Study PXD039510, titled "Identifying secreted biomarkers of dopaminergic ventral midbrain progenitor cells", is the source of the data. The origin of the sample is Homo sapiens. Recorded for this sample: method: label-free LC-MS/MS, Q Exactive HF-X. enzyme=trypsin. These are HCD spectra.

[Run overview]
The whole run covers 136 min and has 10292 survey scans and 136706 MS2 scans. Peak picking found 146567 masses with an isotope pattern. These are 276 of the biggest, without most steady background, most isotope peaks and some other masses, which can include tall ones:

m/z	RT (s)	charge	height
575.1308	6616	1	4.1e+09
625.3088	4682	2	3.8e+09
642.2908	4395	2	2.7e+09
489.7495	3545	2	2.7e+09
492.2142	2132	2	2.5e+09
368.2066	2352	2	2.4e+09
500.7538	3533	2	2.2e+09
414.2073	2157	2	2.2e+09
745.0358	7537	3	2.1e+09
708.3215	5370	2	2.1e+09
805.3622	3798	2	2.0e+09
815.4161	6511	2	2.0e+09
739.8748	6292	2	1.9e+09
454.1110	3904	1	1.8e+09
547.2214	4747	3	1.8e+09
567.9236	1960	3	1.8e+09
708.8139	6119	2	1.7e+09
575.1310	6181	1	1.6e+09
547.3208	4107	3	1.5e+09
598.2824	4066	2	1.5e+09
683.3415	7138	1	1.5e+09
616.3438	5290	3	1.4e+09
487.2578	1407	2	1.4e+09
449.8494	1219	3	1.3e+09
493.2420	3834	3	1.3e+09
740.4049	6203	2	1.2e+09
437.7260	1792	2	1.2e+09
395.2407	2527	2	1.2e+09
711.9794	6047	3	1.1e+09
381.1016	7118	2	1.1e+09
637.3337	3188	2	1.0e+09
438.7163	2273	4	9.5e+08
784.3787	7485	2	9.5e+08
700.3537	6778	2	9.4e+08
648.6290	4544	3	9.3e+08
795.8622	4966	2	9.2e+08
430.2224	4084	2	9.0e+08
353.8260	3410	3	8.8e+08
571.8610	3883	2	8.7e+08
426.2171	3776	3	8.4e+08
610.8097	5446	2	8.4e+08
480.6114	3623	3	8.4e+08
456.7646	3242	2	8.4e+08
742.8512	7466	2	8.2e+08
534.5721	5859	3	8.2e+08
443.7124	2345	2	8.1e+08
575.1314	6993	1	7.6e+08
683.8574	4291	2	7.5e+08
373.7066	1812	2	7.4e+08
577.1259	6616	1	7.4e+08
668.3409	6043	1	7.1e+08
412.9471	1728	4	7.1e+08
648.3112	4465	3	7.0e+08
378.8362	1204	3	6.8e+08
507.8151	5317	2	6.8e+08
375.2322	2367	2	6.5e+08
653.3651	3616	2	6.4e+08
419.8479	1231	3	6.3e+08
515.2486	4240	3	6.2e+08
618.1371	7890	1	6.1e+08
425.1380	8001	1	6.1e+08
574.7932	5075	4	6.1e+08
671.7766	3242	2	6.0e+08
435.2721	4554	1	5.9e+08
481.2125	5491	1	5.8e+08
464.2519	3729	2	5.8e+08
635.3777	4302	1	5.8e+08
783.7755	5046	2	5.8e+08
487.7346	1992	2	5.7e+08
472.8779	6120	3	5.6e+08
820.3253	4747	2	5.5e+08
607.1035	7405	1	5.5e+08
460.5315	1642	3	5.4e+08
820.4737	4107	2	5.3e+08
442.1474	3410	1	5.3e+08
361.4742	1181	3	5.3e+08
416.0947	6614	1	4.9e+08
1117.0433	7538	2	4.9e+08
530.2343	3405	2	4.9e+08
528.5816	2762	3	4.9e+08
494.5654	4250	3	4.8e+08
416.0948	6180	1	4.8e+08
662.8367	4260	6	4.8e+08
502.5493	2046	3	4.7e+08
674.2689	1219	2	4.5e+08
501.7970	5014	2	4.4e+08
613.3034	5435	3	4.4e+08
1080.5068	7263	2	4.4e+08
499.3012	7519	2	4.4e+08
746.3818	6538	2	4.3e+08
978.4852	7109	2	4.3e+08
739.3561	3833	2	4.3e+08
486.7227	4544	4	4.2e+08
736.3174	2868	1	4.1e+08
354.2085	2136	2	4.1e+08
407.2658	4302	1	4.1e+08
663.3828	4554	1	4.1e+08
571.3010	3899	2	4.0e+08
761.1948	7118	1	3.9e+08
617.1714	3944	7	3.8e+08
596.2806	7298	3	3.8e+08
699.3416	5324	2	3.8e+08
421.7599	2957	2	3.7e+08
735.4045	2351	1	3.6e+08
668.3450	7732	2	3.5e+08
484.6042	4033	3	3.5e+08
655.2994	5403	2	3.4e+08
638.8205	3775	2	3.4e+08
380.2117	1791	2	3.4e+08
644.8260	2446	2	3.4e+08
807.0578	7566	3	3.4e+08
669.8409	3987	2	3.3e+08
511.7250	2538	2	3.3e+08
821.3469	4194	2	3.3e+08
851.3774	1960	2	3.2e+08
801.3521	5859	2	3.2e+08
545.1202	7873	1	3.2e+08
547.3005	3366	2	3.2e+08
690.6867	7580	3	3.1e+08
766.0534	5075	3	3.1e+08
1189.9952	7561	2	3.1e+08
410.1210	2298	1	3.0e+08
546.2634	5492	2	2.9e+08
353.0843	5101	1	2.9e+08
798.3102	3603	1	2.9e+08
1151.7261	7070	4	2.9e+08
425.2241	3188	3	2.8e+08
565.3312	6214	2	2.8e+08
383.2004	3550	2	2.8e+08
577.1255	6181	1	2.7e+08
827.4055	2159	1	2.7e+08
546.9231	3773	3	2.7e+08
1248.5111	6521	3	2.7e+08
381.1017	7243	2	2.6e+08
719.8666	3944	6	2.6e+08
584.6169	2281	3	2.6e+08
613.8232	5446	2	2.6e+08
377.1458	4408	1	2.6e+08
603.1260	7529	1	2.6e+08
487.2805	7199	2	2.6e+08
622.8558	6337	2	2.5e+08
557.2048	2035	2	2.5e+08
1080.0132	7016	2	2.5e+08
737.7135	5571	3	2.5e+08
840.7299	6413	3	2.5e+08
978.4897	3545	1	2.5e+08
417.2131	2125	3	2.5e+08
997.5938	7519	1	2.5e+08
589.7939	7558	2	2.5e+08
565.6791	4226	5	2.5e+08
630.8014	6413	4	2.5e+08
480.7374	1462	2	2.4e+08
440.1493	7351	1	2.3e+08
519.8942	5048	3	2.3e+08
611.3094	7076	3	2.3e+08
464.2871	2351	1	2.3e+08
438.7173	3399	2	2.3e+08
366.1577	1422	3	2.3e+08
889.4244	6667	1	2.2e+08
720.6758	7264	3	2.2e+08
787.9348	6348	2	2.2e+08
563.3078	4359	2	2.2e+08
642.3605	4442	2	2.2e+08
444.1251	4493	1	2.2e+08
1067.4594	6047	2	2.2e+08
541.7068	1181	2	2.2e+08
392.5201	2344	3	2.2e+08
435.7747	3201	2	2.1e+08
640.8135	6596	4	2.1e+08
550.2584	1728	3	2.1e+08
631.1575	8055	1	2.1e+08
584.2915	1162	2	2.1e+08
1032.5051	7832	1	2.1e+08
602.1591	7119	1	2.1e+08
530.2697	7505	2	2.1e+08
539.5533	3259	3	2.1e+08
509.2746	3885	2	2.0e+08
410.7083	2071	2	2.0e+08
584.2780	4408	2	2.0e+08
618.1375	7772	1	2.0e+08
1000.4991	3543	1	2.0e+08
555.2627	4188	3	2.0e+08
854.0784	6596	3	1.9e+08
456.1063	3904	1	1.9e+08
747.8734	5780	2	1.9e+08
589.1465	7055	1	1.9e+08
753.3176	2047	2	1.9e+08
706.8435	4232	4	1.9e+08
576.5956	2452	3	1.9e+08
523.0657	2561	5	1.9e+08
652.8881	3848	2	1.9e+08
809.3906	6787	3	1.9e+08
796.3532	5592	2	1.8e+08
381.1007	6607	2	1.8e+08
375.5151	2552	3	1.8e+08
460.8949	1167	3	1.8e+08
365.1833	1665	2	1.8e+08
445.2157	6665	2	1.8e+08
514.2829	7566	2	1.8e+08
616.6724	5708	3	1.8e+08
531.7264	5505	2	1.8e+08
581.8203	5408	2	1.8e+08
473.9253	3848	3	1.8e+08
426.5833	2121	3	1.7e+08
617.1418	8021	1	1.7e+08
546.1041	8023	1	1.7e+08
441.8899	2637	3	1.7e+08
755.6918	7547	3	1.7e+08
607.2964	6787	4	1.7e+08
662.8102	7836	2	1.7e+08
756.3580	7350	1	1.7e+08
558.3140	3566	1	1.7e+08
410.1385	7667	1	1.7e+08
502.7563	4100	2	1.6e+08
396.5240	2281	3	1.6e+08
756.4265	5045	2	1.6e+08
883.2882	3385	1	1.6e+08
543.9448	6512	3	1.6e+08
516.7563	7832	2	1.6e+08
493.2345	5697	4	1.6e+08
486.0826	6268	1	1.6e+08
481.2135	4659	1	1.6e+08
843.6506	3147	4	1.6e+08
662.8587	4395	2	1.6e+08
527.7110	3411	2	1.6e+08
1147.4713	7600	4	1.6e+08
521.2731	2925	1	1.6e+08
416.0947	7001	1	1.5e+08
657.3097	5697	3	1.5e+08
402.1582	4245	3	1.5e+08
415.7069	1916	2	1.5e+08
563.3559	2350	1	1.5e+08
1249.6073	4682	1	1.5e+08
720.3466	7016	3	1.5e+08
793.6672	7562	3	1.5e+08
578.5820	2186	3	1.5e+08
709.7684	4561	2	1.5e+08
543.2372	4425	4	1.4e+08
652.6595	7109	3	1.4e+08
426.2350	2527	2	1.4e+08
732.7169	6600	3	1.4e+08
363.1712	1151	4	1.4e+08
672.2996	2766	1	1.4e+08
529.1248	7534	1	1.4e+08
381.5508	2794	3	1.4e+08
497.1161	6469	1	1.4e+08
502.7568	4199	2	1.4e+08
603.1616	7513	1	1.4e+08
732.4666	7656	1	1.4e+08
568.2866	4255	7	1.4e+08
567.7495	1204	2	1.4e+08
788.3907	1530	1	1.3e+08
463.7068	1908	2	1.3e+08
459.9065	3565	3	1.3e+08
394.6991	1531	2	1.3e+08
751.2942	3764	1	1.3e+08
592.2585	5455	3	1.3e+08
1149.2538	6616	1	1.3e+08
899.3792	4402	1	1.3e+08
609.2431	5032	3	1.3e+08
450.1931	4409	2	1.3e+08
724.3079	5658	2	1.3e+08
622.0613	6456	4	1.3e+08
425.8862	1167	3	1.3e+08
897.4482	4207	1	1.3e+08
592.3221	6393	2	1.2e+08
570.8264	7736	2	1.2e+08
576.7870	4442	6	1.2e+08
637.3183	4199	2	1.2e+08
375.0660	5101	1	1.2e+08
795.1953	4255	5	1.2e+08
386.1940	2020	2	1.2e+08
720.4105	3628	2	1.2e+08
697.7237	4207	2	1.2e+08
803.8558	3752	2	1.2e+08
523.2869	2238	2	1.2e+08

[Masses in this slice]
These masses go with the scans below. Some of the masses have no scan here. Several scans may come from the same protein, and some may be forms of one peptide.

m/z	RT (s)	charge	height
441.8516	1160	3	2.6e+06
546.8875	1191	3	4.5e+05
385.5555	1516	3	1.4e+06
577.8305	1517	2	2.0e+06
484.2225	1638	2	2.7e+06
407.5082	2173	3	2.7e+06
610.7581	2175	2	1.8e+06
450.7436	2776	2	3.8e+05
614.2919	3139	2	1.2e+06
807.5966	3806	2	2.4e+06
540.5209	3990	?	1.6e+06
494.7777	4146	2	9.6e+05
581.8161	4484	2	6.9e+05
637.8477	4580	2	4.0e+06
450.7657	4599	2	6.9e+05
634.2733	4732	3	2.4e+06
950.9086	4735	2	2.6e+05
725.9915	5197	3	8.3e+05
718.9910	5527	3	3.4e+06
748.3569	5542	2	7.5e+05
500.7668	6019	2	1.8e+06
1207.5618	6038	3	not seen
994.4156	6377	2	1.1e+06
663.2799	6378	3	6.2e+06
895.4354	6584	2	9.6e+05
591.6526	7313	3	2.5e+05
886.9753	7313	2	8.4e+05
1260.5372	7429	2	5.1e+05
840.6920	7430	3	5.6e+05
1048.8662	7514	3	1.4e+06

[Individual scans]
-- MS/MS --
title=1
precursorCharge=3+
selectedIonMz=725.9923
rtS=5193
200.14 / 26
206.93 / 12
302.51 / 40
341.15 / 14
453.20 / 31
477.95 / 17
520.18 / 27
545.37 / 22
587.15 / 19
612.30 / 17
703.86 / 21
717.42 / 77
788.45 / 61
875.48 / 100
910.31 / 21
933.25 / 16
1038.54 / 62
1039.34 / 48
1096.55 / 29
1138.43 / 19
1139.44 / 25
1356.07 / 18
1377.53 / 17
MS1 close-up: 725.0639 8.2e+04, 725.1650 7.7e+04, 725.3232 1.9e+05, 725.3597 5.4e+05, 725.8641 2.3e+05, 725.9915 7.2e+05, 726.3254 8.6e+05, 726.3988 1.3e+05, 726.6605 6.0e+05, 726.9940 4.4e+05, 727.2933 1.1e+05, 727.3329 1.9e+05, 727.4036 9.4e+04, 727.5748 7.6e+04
Annotated peaks: 545.37 y5 | 717.42 y7 | 788.45 y8 | 875.48 y9 | 1038.54 y10 | 587.15 b5 | 910.31 b8 | 1039.34 b9 | 1138.43 b10 | 453.20 internal PPEE | 1139.44 b10 isotope
Candidate sequences:
* YC(+119.00)GSGPPEEVYSAGDSVLVK (prob. 0.35)
Source protein: Bone morphogenetic protein 1 (BMP1, P13497), if the peptide is right

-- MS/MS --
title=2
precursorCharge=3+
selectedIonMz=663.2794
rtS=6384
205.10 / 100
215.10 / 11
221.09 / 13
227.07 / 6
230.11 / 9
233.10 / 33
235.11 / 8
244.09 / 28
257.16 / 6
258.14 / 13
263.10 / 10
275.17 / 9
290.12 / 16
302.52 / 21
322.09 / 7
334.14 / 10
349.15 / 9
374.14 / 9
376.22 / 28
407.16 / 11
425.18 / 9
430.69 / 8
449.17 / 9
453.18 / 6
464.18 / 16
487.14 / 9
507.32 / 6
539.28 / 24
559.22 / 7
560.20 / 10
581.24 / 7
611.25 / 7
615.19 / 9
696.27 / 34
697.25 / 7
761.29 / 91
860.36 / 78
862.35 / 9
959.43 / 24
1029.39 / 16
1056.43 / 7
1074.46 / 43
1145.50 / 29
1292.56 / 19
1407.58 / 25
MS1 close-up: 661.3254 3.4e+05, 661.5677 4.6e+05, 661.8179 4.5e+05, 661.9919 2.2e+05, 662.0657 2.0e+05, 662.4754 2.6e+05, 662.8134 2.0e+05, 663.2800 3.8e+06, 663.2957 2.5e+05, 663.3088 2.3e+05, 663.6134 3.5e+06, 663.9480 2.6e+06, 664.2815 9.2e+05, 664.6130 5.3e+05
Annotated peaks: 275.17 y2 | 376.22 y3 | 539.28 y4 | 761.29 y5 | 860.36 y6 | 430.69 y6^2+ | 959.43 y7 | 1074.46 y8 | 1145.50 y9 | 1292.56 y10 | 1407.58 y11 | 233.10 b2 | 290.12 b3 | 453.18 b4 | 581.24 b5 | 696.27 b6 | 1029.39 b9 | 257.16 y2-H2O | 258.14 y2-NH3 | 205.10 a2 | 425.18 a4 | 215.10 internal DV | 221.09 internal GY | 230.11 internal TQ | 235.11 internal DF-CO | 244.09 internal QD | 263.10 internal DF | 322.09 internal VC(+119.00) | 334.14 internal DFA | 349.15 internal GYQ | 407.16 internal YQD | 449.17 internal DFAD | 464.18 internal GYQD | 615.19 internal C(+119.00)YTQ
Candidate sequences:
* TMGYQDFADVVC(+119.00)YTQK (prob. 0.90)
Source protein: Complement factor I (CFI, P05156)

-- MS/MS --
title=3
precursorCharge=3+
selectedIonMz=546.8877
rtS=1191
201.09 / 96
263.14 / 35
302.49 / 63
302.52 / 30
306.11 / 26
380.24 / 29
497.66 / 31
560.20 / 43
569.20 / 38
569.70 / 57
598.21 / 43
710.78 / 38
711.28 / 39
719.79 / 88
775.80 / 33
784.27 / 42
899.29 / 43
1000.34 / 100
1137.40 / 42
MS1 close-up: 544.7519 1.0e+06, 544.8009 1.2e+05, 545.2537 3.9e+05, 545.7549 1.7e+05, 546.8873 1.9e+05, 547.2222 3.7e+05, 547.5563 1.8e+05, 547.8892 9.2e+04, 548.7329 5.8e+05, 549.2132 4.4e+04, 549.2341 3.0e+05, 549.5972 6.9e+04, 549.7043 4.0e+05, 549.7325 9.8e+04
Annotated peaks: 598.21 y4 | 784.27 y6 | 899.29 y7 | 1000.34 y8 | 1137.40 y9 | 569.20 y9^2+ | 719.79 y12^2+ | 201.09 b2 | 560.20 y9-H2O^2+ | 710.78 y12-H2O^2+ | 711.28 y12-NH3^2+ | 775.80 y13-NH3^2+
Candidate sequences:
* AETSLHTDGENSC(+119.00)R (prob. 0.35)
Source protein: Xylosyltransferase 1 (XYLT1, Q86Y38), if the peptide is right

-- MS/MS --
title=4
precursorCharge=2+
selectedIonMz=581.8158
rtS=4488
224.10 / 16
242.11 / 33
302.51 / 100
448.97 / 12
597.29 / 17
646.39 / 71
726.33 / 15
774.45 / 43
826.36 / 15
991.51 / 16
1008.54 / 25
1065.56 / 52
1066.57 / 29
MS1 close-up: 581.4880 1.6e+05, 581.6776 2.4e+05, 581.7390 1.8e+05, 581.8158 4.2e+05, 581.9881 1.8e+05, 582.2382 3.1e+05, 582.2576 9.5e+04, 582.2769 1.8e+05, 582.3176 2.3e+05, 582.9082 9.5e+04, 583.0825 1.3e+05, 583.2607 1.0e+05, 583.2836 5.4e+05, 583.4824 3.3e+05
Annotated peaks: 646.39 y6 | 774.45 y7 | 1008.54 y9 | 242.11 b3 | 224.10 b3-H2O
Candidate sequences:
* PGSFQGLTSLR (prob. 0.99)
Source protein: Leucine-rich repeat-containing protein 4B (LRRC4B, Q9NT99)

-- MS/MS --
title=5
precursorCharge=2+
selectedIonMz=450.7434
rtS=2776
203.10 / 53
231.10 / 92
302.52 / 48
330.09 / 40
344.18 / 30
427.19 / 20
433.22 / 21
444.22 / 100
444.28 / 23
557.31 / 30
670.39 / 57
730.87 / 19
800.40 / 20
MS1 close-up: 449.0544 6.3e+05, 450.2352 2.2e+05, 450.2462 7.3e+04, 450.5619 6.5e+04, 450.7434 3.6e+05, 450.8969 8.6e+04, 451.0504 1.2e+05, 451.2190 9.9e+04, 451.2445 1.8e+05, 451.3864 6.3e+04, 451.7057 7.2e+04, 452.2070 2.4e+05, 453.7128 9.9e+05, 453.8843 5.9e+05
Annotated peaks: 444.22 y4 | 557.31 y5 | 670.39 y6 | 231.10 b2 | 344.18 b3 | 427.19 y4-NH3 | 203.10 a2
Candidate sequences:
* TELLPGDR (prob. 0.90)
Source protein: Insulin-like growth factor-binding protein 7 (IGFBP7, Q16270)

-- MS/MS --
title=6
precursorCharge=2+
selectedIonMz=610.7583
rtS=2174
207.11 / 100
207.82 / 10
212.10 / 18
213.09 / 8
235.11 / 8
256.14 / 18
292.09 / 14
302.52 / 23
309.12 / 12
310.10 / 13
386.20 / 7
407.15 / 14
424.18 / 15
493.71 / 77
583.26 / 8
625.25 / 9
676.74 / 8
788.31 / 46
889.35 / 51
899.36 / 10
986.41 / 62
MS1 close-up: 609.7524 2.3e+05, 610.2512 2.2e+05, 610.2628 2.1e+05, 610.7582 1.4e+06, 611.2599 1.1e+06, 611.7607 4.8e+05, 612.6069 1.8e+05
Annotated peaks: 625.25 y4 | 788.31 y5 | 889.35 y6 | 986.41 y7 | 493.71 y7^2+ | 235.11 b2 | 386.20 y3-NH3 | 207.11 a2
Candidate sequences:
* SFPTYC(+119.00)QQK (prob. 0.90)
Source protein: Complement factor I (CFI, P05156)

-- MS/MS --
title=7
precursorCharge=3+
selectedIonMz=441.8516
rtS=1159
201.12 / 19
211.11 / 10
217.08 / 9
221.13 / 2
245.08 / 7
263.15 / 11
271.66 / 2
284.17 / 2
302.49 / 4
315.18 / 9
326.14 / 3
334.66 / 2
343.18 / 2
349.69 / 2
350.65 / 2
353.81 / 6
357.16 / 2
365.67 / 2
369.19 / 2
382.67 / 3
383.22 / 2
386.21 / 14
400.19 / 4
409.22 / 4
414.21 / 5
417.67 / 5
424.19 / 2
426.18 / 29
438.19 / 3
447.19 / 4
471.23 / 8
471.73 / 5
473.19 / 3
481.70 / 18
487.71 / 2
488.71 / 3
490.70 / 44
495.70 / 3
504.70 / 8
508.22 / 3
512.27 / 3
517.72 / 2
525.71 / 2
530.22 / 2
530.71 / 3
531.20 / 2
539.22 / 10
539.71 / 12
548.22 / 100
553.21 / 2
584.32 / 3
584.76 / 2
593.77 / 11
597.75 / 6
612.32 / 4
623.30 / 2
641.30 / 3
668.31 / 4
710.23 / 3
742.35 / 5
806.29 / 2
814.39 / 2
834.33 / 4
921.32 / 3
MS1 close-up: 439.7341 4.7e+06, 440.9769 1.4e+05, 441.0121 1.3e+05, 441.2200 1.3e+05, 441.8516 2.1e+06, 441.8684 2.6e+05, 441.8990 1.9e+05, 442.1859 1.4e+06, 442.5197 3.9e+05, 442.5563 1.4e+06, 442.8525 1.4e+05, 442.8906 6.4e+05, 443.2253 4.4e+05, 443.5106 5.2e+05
Annotated peaks: 386.21 y3 | 271.66 y4^2+ | 315.18 y5^2+ | 426.18 y6^2+ | 490.70 y7^2+ | 548.22 y8^2+ | 597.75 y9^2+ | 473.19 b4 | 369.19 y3-NH3 | 263.15 y4-NH3^2+ | 612.32 y5-NH3 | 834.33 y6-NH3 | 417.67 y6-NH3^2+ | 481.70 y7-H2O^2+ | 539.22 y8-H2O^2+ | 539.71 y8-NH3^2+ | 211.11 b2-H2O | 326.14 b3-H2O | 201.12 a2 | 217.08 internal DE-CO | 245.08 internal DE
Candidate sequences:
* EVDEC(+119.00)SRPNR (prob. 0.90)
Source protein: Bone morphogenetic protein 1 (BMP1, P13497)

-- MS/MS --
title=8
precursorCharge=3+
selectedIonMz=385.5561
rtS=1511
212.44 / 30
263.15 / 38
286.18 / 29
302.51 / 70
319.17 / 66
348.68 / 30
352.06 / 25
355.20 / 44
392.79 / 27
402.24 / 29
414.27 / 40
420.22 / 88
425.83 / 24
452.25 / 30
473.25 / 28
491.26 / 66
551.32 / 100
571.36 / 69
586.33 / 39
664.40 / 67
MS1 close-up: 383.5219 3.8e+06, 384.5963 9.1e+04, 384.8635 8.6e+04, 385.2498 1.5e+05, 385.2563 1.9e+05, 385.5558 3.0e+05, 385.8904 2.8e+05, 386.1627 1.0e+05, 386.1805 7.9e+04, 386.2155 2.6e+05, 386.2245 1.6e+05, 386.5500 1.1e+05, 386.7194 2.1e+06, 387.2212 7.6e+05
Annotated peaks: 319.17 y3 | 420.22 y4 | 491.26 y5 | 355.20 b3 | 452.25 b4 | 551.32 b5 | 664.40 b6 | 473.25 y5-H2O | 586.33 y6-H2O | 286.18 internal LAT
Candidate sequences:
* KPEPVLATGSR (prob. 0.99)
Source protein: Bone morphogenetic protein 1 (BMP1, P13497)

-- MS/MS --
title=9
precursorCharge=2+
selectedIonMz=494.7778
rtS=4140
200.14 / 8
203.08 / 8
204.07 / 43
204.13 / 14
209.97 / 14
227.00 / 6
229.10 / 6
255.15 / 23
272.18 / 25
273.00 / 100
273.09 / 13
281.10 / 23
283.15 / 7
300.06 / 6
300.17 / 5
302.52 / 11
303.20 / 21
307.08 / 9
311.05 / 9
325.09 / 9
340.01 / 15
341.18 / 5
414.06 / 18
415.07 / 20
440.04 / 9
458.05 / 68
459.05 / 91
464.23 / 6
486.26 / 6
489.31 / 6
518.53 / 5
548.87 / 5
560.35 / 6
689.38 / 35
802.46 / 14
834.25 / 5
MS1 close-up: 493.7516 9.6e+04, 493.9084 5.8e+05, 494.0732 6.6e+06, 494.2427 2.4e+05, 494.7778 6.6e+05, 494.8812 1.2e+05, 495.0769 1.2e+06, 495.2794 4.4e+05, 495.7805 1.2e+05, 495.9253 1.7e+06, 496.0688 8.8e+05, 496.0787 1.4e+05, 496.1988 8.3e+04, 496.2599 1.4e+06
Annotated peaks: 204.13 y2 | 303.20 y3 | 489.31 y5 | 560.35 y6 | 689.38 y7 | 802.46 y8 | 300.17 b2 | 272.18 a2 | 486.26 precursor-NH3^2+
Candidate sequences:
* WLEASVVGK (prob. 0.99)
Source protein: Thrombospondin-3 (THBS3, P49746)

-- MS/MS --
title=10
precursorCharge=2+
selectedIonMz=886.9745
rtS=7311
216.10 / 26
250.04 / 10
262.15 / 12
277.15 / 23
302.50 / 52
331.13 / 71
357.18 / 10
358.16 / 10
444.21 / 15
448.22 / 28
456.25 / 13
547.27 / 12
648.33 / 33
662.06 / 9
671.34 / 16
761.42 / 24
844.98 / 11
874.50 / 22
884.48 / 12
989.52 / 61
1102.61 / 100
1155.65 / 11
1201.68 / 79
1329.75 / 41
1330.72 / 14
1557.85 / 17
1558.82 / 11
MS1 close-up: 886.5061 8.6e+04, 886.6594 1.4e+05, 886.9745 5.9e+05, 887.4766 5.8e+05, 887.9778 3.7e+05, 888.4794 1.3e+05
Annotated peaks: 262.15 y2 | 448.22 y4 | 648.33 y6 | 761.42 y7 | 874.50 y8 | 989.52 y9 | 1102.61 y10 | 1201.68 y11 | 1329.75 y12 | 1557.85 y14 | 216.10 b2 | 331.13 b3 | 444.21 b4 | 671.34 b6 | 357.18 internal QDL | 456.25 internal DLQV
Candidate sequences:
* SQDLQVIDLLTVGESR (prob. 0.99)
Source protein: Thrombospondin-3 (THBS3, P49746)

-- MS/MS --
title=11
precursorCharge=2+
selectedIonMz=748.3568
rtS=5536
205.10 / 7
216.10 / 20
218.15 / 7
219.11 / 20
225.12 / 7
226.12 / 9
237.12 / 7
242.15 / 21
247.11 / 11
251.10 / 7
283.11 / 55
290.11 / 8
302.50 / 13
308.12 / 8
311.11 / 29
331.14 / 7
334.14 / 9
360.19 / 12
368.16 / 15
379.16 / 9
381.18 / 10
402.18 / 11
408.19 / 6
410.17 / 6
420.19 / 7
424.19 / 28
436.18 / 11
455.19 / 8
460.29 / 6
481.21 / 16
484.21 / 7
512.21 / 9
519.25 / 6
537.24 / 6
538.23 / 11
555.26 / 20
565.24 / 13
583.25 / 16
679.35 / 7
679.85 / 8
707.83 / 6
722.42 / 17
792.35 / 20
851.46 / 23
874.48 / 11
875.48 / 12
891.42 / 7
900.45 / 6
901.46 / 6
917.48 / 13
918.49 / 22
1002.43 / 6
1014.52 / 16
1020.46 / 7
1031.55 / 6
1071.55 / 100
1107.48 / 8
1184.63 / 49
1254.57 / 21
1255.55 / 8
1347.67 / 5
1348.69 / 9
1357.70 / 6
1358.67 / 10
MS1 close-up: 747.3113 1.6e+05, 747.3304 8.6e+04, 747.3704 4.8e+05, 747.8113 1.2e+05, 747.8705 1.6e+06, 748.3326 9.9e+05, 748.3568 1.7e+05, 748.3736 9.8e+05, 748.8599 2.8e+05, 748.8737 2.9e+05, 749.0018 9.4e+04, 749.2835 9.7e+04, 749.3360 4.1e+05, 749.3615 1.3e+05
Annotated peaks: 218.15 y2 | 519.25 y4 | 792.35 y7 | 891.42 y8 | 1020.46 y9 | 1107.48 y10 | 1254.57 y11 | 242.15 b2 | 225.12 b2-NH3
Candidate sequences:
* LQFSEVGTDWDAK (prob. 0.90)
Source protein: Xylosyltransferase 1 (XYLT1, Q86Y38)
Further peaks fit a co-eluting peptide: M(+15.99)YLGYEYVTAIR/2 at m/z 747.87, with 311.11 b2 | 424.19 b3 | 460.29 y4 | 481.21 b4 | 722.42 y6 | 851.46 y7 | 1071.55 y9 | 1184.63 y10

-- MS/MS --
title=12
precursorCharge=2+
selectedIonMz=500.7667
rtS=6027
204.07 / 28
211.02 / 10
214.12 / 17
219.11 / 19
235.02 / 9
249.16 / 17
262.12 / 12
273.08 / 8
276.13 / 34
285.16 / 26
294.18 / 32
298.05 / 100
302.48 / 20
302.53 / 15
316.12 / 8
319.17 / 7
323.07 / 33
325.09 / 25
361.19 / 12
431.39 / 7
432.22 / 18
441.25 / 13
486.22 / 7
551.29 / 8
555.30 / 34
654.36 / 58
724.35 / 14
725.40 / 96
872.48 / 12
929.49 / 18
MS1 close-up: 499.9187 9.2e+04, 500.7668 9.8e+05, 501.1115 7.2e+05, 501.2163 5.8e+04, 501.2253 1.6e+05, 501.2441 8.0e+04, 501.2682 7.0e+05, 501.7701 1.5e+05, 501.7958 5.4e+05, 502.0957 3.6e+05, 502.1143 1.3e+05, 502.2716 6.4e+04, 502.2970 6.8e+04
Annotated peaks: 294.18 y2 | 441.25 y3 | 555.30 y4 | 654.36 y5 | 725.40 y6 | 872.48 y7 | 929.49 y8 | 276.13 b3 | 319.17 y5-NH3^2+ | 214.12 internal VN | 219.11 internal FA | 262.12 internal NF | 285.16 internal AVN | 361.19 internal VNF | 432.22 internal FAVN
Candidate sequences:
* AGFAVNFFK (prob. 0.99)
Source protein: Bone morphogenetic protein 1 (BMP1, P13497)

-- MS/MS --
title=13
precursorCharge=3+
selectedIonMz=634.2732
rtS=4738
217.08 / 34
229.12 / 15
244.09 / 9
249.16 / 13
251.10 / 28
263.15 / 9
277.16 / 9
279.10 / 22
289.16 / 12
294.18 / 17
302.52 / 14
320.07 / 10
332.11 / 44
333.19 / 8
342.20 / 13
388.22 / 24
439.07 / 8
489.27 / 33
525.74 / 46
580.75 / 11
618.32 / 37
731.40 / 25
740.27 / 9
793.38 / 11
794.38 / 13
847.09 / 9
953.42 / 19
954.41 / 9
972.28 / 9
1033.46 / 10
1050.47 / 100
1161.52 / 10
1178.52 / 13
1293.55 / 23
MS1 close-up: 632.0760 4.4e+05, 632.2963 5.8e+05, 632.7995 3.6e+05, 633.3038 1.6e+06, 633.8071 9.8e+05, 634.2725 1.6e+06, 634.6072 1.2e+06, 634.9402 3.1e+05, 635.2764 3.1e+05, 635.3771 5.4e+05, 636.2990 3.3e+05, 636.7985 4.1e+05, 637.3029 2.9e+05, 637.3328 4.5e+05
Annotated peaks: 289.16 y2 | 388.22 y3 | 489.27 y4 | 618.32 y5 | 731.40 y6 | 953.42 y7 | 1050.47 y8 | 525.74 y8^2+ | 1178.52 y9 | 1293.55 y10 | 217.08 b2 | 332.11 b3 | 1033.46 y8-NH3 | 1161.52 y9-NH3 | 580.75 y9-H2O^2+ | 229.12 internal LD | 244.09 internal DQ | 251.10 internal DY-CO | 279.10 internal DY | 320.07 internal PC(+119.00)
Candidate sequences:
* TDDYLDQPC(+119.00)LETVNR (prob. 0.90)
Source protein: Rab GDP dissociation inhibitor alpha (GDI1, P31150)

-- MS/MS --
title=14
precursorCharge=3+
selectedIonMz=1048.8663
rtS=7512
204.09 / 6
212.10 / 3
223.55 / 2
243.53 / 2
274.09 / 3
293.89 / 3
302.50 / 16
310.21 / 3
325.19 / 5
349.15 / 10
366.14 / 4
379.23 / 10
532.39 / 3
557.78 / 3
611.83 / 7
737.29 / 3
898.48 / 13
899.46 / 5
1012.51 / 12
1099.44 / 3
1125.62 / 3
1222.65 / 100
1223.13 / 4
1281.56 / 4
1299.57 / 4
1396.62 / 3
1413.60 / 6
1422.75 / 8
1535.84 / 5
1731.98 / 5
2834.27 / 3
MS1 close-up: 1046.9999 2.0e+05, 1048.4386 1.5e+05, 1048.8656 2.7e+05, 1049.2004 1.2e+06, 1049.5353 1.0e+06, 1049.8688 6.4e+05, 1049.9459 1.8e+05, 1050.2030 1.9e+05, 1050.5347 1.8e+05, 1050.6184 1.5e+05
Annotated peaks: 898.48 y8 | 1012.51 y9 | 1125.62 y10 | 1222.65 y11 | 611.83 y11^2+ | 1422.75 y13 | 1535.84 y14 | 1731.98 y16 | 349.15 b3 | 737.29 b6 | 1099.44 b9 | 1299.57 b11 | 1413.60 b12 | 1281.56 b11-H2O | 212.10 internal NP | 310.21 internal PVL | 325.19 internal LNP
Candidate sequences:
* NAYMEQSFQSLNPVLSLPINPAQVEQAR (prob. 0.90)
Source protein: Xylosyltransferase 1 (XYLT1, Q86Y38)

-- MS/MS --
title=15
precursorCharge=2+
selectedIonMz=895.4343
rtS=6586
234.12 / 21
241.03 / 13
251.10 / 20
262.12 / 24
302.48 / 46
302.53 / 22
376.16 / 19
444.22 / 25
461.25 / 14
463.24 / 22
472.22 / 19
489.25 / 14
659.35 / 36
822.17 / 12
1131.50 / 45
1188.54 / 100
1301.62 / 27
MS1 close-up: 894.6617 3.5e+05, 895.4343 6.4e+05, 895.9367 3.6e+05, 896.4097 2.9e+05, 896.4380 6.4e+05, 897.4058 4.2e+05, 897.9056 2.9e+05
Annotated peaks: 463.24 y4 | 1188.54 y11 | 1301.62 y12 | 262.12 b2 | 376.16 b4 | 489.25 b5 | 659.35 b7 | 1131.50 b11 | 472.22 b5-NH3 | 234.12 a2 | 461.25 a5
Candidate sequences:
* NFGGLLGPMDEPVGMQK (prob. 0.90)
Source protein: Xylosyltransferase 1 (XYLT1, Q86Y38)

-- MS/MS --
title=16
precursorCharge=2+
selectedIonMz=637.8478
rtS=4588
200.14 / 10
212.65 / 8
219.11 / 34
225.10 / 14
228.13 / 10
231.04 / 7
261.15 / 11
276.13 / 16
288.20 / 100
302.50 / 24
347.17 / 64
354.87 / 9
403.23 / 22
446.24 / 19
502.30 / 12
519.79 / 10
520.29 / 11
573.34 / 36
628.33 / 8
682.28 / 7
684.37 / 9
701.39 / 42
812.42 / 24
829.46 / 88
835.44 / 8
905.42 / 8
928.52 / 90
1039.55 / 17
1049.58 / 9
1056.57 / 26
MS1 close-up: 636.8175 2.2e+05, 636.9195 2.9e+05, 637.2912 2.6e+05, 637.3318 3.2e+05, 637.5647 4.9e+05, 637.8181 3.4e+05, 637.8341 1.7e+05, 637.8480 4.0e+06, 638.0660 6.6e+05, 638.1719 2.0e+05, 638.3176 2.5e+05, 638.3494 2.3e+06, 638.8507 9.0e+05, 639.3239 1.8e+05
Annotated peaks: 288.20 y2 | 403.23 y3 | 502.30 y4 | 573.34 y5 | 701.39 y6 | 829.46 y7 | 928.52 y8 | 1056.57 y9 | 219.11 b2 | 347.17 b3 | 446.24 b4 | 684.37 y6-NH3 | 812.42 y7-NH3 | 1039.55 y9-NH3 | 519.79 y9-H2O^2+ | 200.14 internal QV-CO | 228.13 internal QV | 276.13 internal FQ | 520.29 y9-H2O^2+ isotope
Candidate sequences:
* AFQVQQAVDLR (prob. 0.99)
Source protein: Bone morphogenetic protein 1 (BMP1, P13497)

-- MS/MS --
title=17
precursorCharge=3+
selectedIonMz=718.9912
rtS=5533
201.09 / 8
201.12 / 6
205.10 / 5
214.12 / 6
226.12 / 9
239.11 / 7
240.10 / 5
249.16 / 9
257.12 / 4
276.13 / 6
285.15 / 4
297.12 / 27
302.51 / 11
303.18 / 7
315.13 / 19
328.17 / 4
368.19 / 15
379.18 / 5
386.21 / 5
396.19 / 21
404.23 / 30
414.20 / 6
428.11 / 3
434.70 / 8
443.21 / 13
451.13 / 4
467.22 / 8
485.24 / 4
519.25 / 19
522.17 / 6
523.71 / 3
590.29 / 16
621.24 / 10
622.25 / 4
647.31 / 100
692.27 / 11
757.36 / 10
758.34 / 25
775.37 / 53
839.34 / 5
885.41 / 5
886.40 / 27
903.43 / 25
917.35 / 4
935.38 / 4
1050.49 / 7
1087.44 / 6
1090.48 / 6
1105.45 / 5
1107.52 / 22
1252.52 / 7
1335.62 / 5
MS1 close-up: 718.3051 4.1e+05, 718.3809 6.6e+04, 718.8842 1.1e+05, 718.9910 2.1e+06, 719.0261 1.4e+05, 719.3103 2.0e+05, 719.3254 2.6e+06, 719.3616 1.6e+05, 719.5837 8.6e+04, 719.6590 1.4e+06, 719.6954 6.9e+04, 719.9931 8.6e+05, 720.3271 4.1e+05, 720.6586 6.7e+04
Annotated peaks: 303.18 y2 | 404.23 y3 | 519.25 y4 | 590.29 y5 | 647.31 y6 | 775.37 y7 | 903.43 y8 | 1050.49 y9 | 1107.52 y10 | 1335.62 y12 | 201.09 b2 | 315.13 b3 | 414.20 b4 | 485.24 b5 | 1252.52 b11 | 757.36 y7-H2O | 758.34 y7-NH3 | 379.18 y7-H2O^2+ | 885.41 y8-H2O | 886.40 y8-NH3 | 443.21 y8-H2O^2+ | 1090.48 y10-NH3 | 297.12 b3-H2O | 396.19 b4-H2O | 467.22 b5-H2O | 917.35 b8-H2O | 1087.44 b10-H2O | 386.21 a4 | 205.10 internal GF | 214.12 internal NV | 257.12 internal QQ | 276.13 internal FQ | 285.15 internal ANV | 451.13 internal C(+119.00)LD | 522.17 internal AC(+119.00)LD
Candidate sequences:
* EANVAC(+119.00)LDLGFQQGADTQR (prob. 0.85)
Source protein: Complement factor I (CFI, P05156)

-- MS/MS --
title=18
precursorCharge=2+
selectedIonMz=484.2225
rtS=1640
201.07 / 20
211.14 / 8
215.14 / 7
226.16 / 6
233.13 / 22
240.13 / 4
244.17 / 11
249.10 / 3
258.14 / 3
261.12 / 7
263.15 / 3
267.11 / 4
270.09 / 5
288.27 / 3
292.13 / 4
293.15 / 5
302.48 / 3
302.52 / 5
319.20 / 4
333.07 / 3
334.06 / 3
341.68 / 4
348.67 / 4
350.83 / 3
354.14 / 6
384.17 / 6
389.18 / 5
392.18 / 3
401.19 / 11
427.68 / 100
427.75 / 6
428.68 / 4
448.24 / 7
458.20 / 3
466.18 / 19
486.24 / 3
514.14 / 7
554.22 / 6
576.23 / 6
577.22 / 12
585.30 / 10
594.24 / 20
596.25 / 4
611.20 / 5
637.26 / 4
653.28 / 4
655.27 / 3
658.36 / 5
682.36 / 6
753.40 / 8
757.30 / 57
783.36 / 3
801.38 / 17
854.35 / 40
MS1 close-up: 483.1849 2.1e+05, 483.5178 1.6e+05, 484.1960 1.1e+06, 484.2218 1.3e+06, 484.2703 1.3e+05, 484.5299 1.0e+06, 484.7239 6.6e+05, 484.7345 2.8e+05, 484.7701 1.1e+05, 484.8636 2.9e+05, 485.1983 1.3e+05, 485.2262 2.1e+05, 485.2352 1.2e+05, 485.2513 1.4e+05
Annotated peaks: 244.17 y2 | 466.18 y3 | 594.24 y4 | 757.30 y5 | 854.35 y6 | 427.68 y6^2+ | 211.14 b2 | 226.16 y2-H2O | 576.23 y4-H2O | 577.22 y4-NH3 | 233.13 internal PY-CO | 261.12 internal PY | 292.13 internal YQ | 389.18 internal PYQ | 514.14 internal YQC(+119.00) | 611.20 internal PYQC(+119.00)
Candidate sequences:
* LPYQC(+119.00)PK (prob. 0.90)
Source protein: Complement factor I (CFI, P05156)

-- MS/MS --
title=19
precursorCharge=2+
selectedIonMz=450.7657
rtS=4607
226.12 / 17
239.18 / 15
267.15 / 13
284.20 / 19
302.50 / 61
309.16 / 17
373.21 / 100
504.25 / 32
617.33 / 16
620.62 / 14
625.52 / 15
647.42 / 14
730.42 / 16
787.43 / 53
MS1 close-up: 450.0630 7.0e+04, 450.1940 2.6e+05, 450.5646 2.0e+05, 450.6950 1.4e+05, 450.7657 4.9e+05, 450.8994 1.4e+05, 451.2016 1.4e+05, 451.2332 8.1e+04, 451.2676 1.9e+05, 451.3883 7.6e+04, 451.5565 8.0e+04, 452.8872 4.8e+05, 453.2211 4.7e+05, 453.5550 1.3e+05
Annotated peaks: 373.21 y3 | 504.25 y4 | 617.33 y5 | 730.42 y6 | 787.43 y7 | 284.20 b3
Candidate sequences:
* LGLLMPEK (prob. 0.99)
Source protein: Xylosyltransferase 1 (XYLT1, Q86Y38)

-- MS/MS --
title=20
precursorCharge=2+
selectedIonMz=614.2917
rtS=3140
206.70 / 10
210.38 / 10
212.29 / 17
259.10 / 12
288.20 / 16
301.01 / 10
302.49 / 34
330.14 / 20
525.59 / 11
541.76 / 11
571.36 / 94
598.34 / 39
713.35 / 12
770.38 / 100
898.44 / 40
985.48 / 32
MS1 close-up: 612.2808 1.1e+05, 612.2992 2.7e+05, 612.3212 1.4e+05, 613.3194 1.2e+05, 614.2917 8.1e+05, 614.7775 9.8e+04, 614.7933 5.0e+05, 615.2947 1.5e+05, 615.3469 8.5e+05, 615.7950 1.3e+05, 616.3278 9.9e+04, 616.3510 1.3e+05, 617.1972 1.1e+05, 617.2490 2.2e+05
Annotated peaks: 288.20 y2 | 598.34 y4 | 713.35 y5 | 770.38 y6 | 898.44 y7 | 985.48 y8 | 330.14 b4 | 259.10 internal GNS
Candidate sequences:
* AGNSQGDFYIR (prob. 0.99)
Source protein: EGF-containing fibulin-like extracellular matrix protein 2 (EFEMP2, O95967)

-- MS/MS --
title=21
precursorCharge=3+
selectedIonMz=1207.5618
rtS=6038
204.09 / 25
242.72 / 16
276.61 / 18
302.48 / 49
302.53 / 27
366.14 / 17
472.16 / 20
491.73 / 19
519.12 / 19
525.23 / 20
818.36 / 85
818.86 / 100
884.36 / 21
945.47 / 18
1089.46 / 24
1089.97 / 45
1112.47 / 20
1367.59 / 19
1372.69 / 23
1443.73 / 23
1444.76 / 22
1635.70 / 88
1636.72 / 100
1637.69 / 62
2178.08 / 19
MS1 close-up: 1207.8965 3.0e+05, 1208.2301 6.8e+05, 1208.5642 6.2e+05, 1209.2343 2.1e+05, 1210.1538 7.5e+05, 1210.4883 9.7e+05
Annotated peaks: 884.36 y7 | 1112.47 y9 | 1367.59 y12 | 1635.70 y16 | 818.36 y16^2+ | 1089.46 y22^2+ | 1372.69 b15 | 1443.73 b16 | 818.86 y16^2+ isotope | 1089.97 y22^2+ isotope | 1636.72 y16 isotope
Candidate sequences:
* LASPSGSTSSGLEVVAPEGTSAPGGGPGTLDDSATIC(+119.00)R (prob. 0.35)
Source protein: Transcription intermediary factor 1-beta (TRIM28, Q13263), if the peptide is right

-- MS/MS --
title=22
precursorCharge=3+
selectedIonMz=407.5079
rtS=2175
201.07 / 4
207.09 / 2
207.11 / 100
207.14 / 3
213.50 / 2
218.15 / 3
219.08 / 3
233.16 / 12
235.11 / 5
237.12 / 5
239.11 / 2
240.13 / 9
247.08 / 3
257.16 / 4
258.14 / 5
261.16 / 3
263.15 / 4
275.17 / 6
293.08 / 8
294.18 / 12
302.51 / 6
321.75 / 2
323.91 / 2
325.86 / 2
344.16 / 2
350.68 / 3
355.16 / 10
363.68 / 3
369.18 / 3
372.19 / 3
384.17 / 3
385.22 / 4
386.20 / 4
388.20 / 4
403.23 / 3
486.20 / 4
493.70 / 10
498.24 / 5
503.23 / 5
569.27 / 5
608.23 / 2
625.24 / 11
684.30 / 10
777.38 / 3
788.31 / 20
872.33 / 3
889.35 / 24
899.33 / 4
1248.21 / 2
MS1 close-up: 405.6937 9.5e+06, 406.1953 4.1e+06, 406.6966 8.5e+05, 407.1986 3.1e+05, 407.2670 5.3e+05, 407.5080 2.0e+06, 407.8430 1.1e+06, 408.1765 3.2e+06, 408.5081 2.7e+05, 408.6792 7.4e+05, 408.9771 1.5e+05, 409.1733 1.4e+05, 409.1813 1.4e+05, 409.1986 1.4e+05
The same neutral mass as scan 6, at another charge and at about the same time. The peaks in common include scan 6's b2, y4, y5, y6 and y7^2+.
Annotated peaks: 275.17 y2 | 403.23 y3 | 625.24 y4 | 788.31 y5 | 889.35 y6 | 493.70 y7^2+ | 235.11 b2 | 257.16 y2-H2O | 258.14 y2-NH3 | 385.22 y3-H2O | 386.20 y3-NH3 | 872.33 y6-NH3 | 207.11 a2
Candidate sequences:
* SFPTYC(+119.00)QQK (prob. 0.90)
Source protein: Complement factor I (CFI, P05156)

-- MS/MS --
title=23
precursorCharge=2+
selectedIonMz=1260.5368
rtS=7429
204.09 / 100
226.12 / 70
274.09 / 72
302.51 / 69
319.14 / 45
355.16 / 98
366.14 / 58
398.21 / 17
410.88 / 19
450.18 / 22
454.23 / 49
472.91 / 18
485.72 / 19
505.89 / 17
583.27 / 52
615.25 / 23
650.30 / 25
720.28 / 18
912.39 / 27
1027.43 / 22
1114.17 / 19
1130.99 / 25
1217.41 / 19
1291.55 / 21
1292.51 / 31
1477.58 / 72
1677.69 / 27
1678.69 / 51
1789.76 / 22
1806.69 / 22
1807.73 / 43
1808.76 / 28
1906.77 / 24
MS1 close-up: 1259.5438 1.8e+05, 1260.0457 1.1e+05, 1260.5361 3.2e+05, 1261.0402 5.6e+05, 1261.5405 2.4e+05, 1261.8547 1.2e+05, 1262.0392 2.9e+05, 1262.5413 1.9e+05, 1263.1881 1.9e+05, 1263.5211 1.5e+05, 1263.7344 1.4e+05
Annotated peaks: 319.14 y2 | 450.18 y3 | 650.30 y5 | 912.39 y7 | 1027.43 y8 | 1291.55 y10 | 1477.58 y12 | 1677.69 y14 | 615.25 b5 | 355.16 internal EPQ | 454.23 internal PQEV | 583.27 internal PQEVE | 1678.69 y14 isotope
Candidate sequences:
* MEPQEVESLGETYDFDSIMHY (prob. 0.90)
Source protein: Bone morphogenetic protein 1 (BMP1, P13497)

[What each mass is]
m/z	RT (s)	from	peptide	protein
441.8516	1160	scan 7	EVDEC(+119.00)SRPNR	BMP1
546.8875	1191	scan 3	AETSLHTDGENSC(+119.00)R (only a guess)	XYLT1, if the peptide is right
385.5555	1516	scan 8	KPEPVLATGSR	BMP1
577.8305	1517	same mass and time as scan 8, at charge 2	KPEPVLATGSR	BMP1
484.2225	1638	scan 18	LPYQC(+119.00)PK	CFI
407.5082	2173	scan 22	SFPTYC(+119.00)QQK	CFI
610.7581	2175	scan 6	SFPTYC(+119.00)QQK	CFI
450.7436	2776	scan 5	TELLPGDR	IGFBP7
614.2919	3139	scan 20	AGNSQGDFYIR	EFEMP2
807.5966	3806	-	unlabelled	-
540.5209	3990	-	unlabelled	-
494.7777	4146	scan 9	WLEASVVGK	THBS3
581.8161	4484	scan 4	PGSFQGLTSLR	LRRC4B
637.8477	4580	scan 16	AFQVQQAVDLR	BMP1
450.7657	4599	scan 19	LGLLMPEK	XYLT1
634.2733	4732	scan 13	TDDYLDQPC(+119.00)LETVNR	GDI1
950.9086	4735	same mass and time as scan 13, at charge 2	TDDYLDQPC(+119.00)LETVNR	GDI1
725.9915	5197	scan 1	YC(+119.00)GSGPPEEVYSAGDSVLVK (only a guess)	BMP1, if the peptide is right
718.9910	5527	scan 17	EANVAC(+119.00)LDLGFQQGADTQR	CFI
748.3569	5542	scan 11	LQFSEVGTDWDAK	XYLT1
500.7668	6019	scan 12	AGFAVNFFK	BMP1
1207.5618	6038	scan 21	LASPSGSTSSGLEVVAPEGTSAPGGGPGTLDDSATIC(+119.00)R (only a guess)	TRIM28, if the peptide is right
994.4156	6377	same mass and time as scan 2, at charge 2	TMGYQDFADVVC(+119.00)YTQK	CFI
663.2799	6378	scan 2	TMGYQDFADVVC(+119.00)YTQK	CFI
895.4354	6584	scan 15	NFGGLLGPMDEPVGMQK	XYLT1
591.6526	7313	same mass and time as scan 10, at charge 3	SQDLQVIDLLTVGESR	THBS3
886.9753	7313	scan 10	SQDLQVIDLLTVGESR	THBS3
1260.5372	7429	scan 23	MEPQEVESLGETYDFDSIMHY	BMP1
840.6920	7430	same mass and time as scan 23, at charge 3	MEPQEVESLGETYDFDSIMHY	BMP1
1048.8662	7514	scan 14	NAYMEQSFQSLNPVLSLPINPAQVEQAR	XYLT1

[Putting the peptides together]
- Scans 2, 6, 17, 18 and 22: 4 peptides of Complement factor I (CFI, P05156). These scans cover residues 63-69, 81-89, 149-167 and 203-218 of its 583 residues.
- Scans 7, 8, 12, 16 and 23: 5 peptides of Bone morphogenetic protein 1 (BMP1, P13497). These scans cover residues 65-75, 252-272, 538-556 and 826-836 of its 986 residues. Scan 1 may belong here too.
- Scans 9 and 10: 2 peptides of Thrombospondin-3 (THBS3, P49746). These scans cover residues 22-37 and 84-92 of its 956 residues.
- Scans 11, 14, 15 and 19: 4 peptides of Xylosyltransferase 1 (XYLT1, Q86Y38). These scans cover residues 289-296, 737-749, 755-771 and 865-892 of its 959 residues. Scan 3 may belong here too.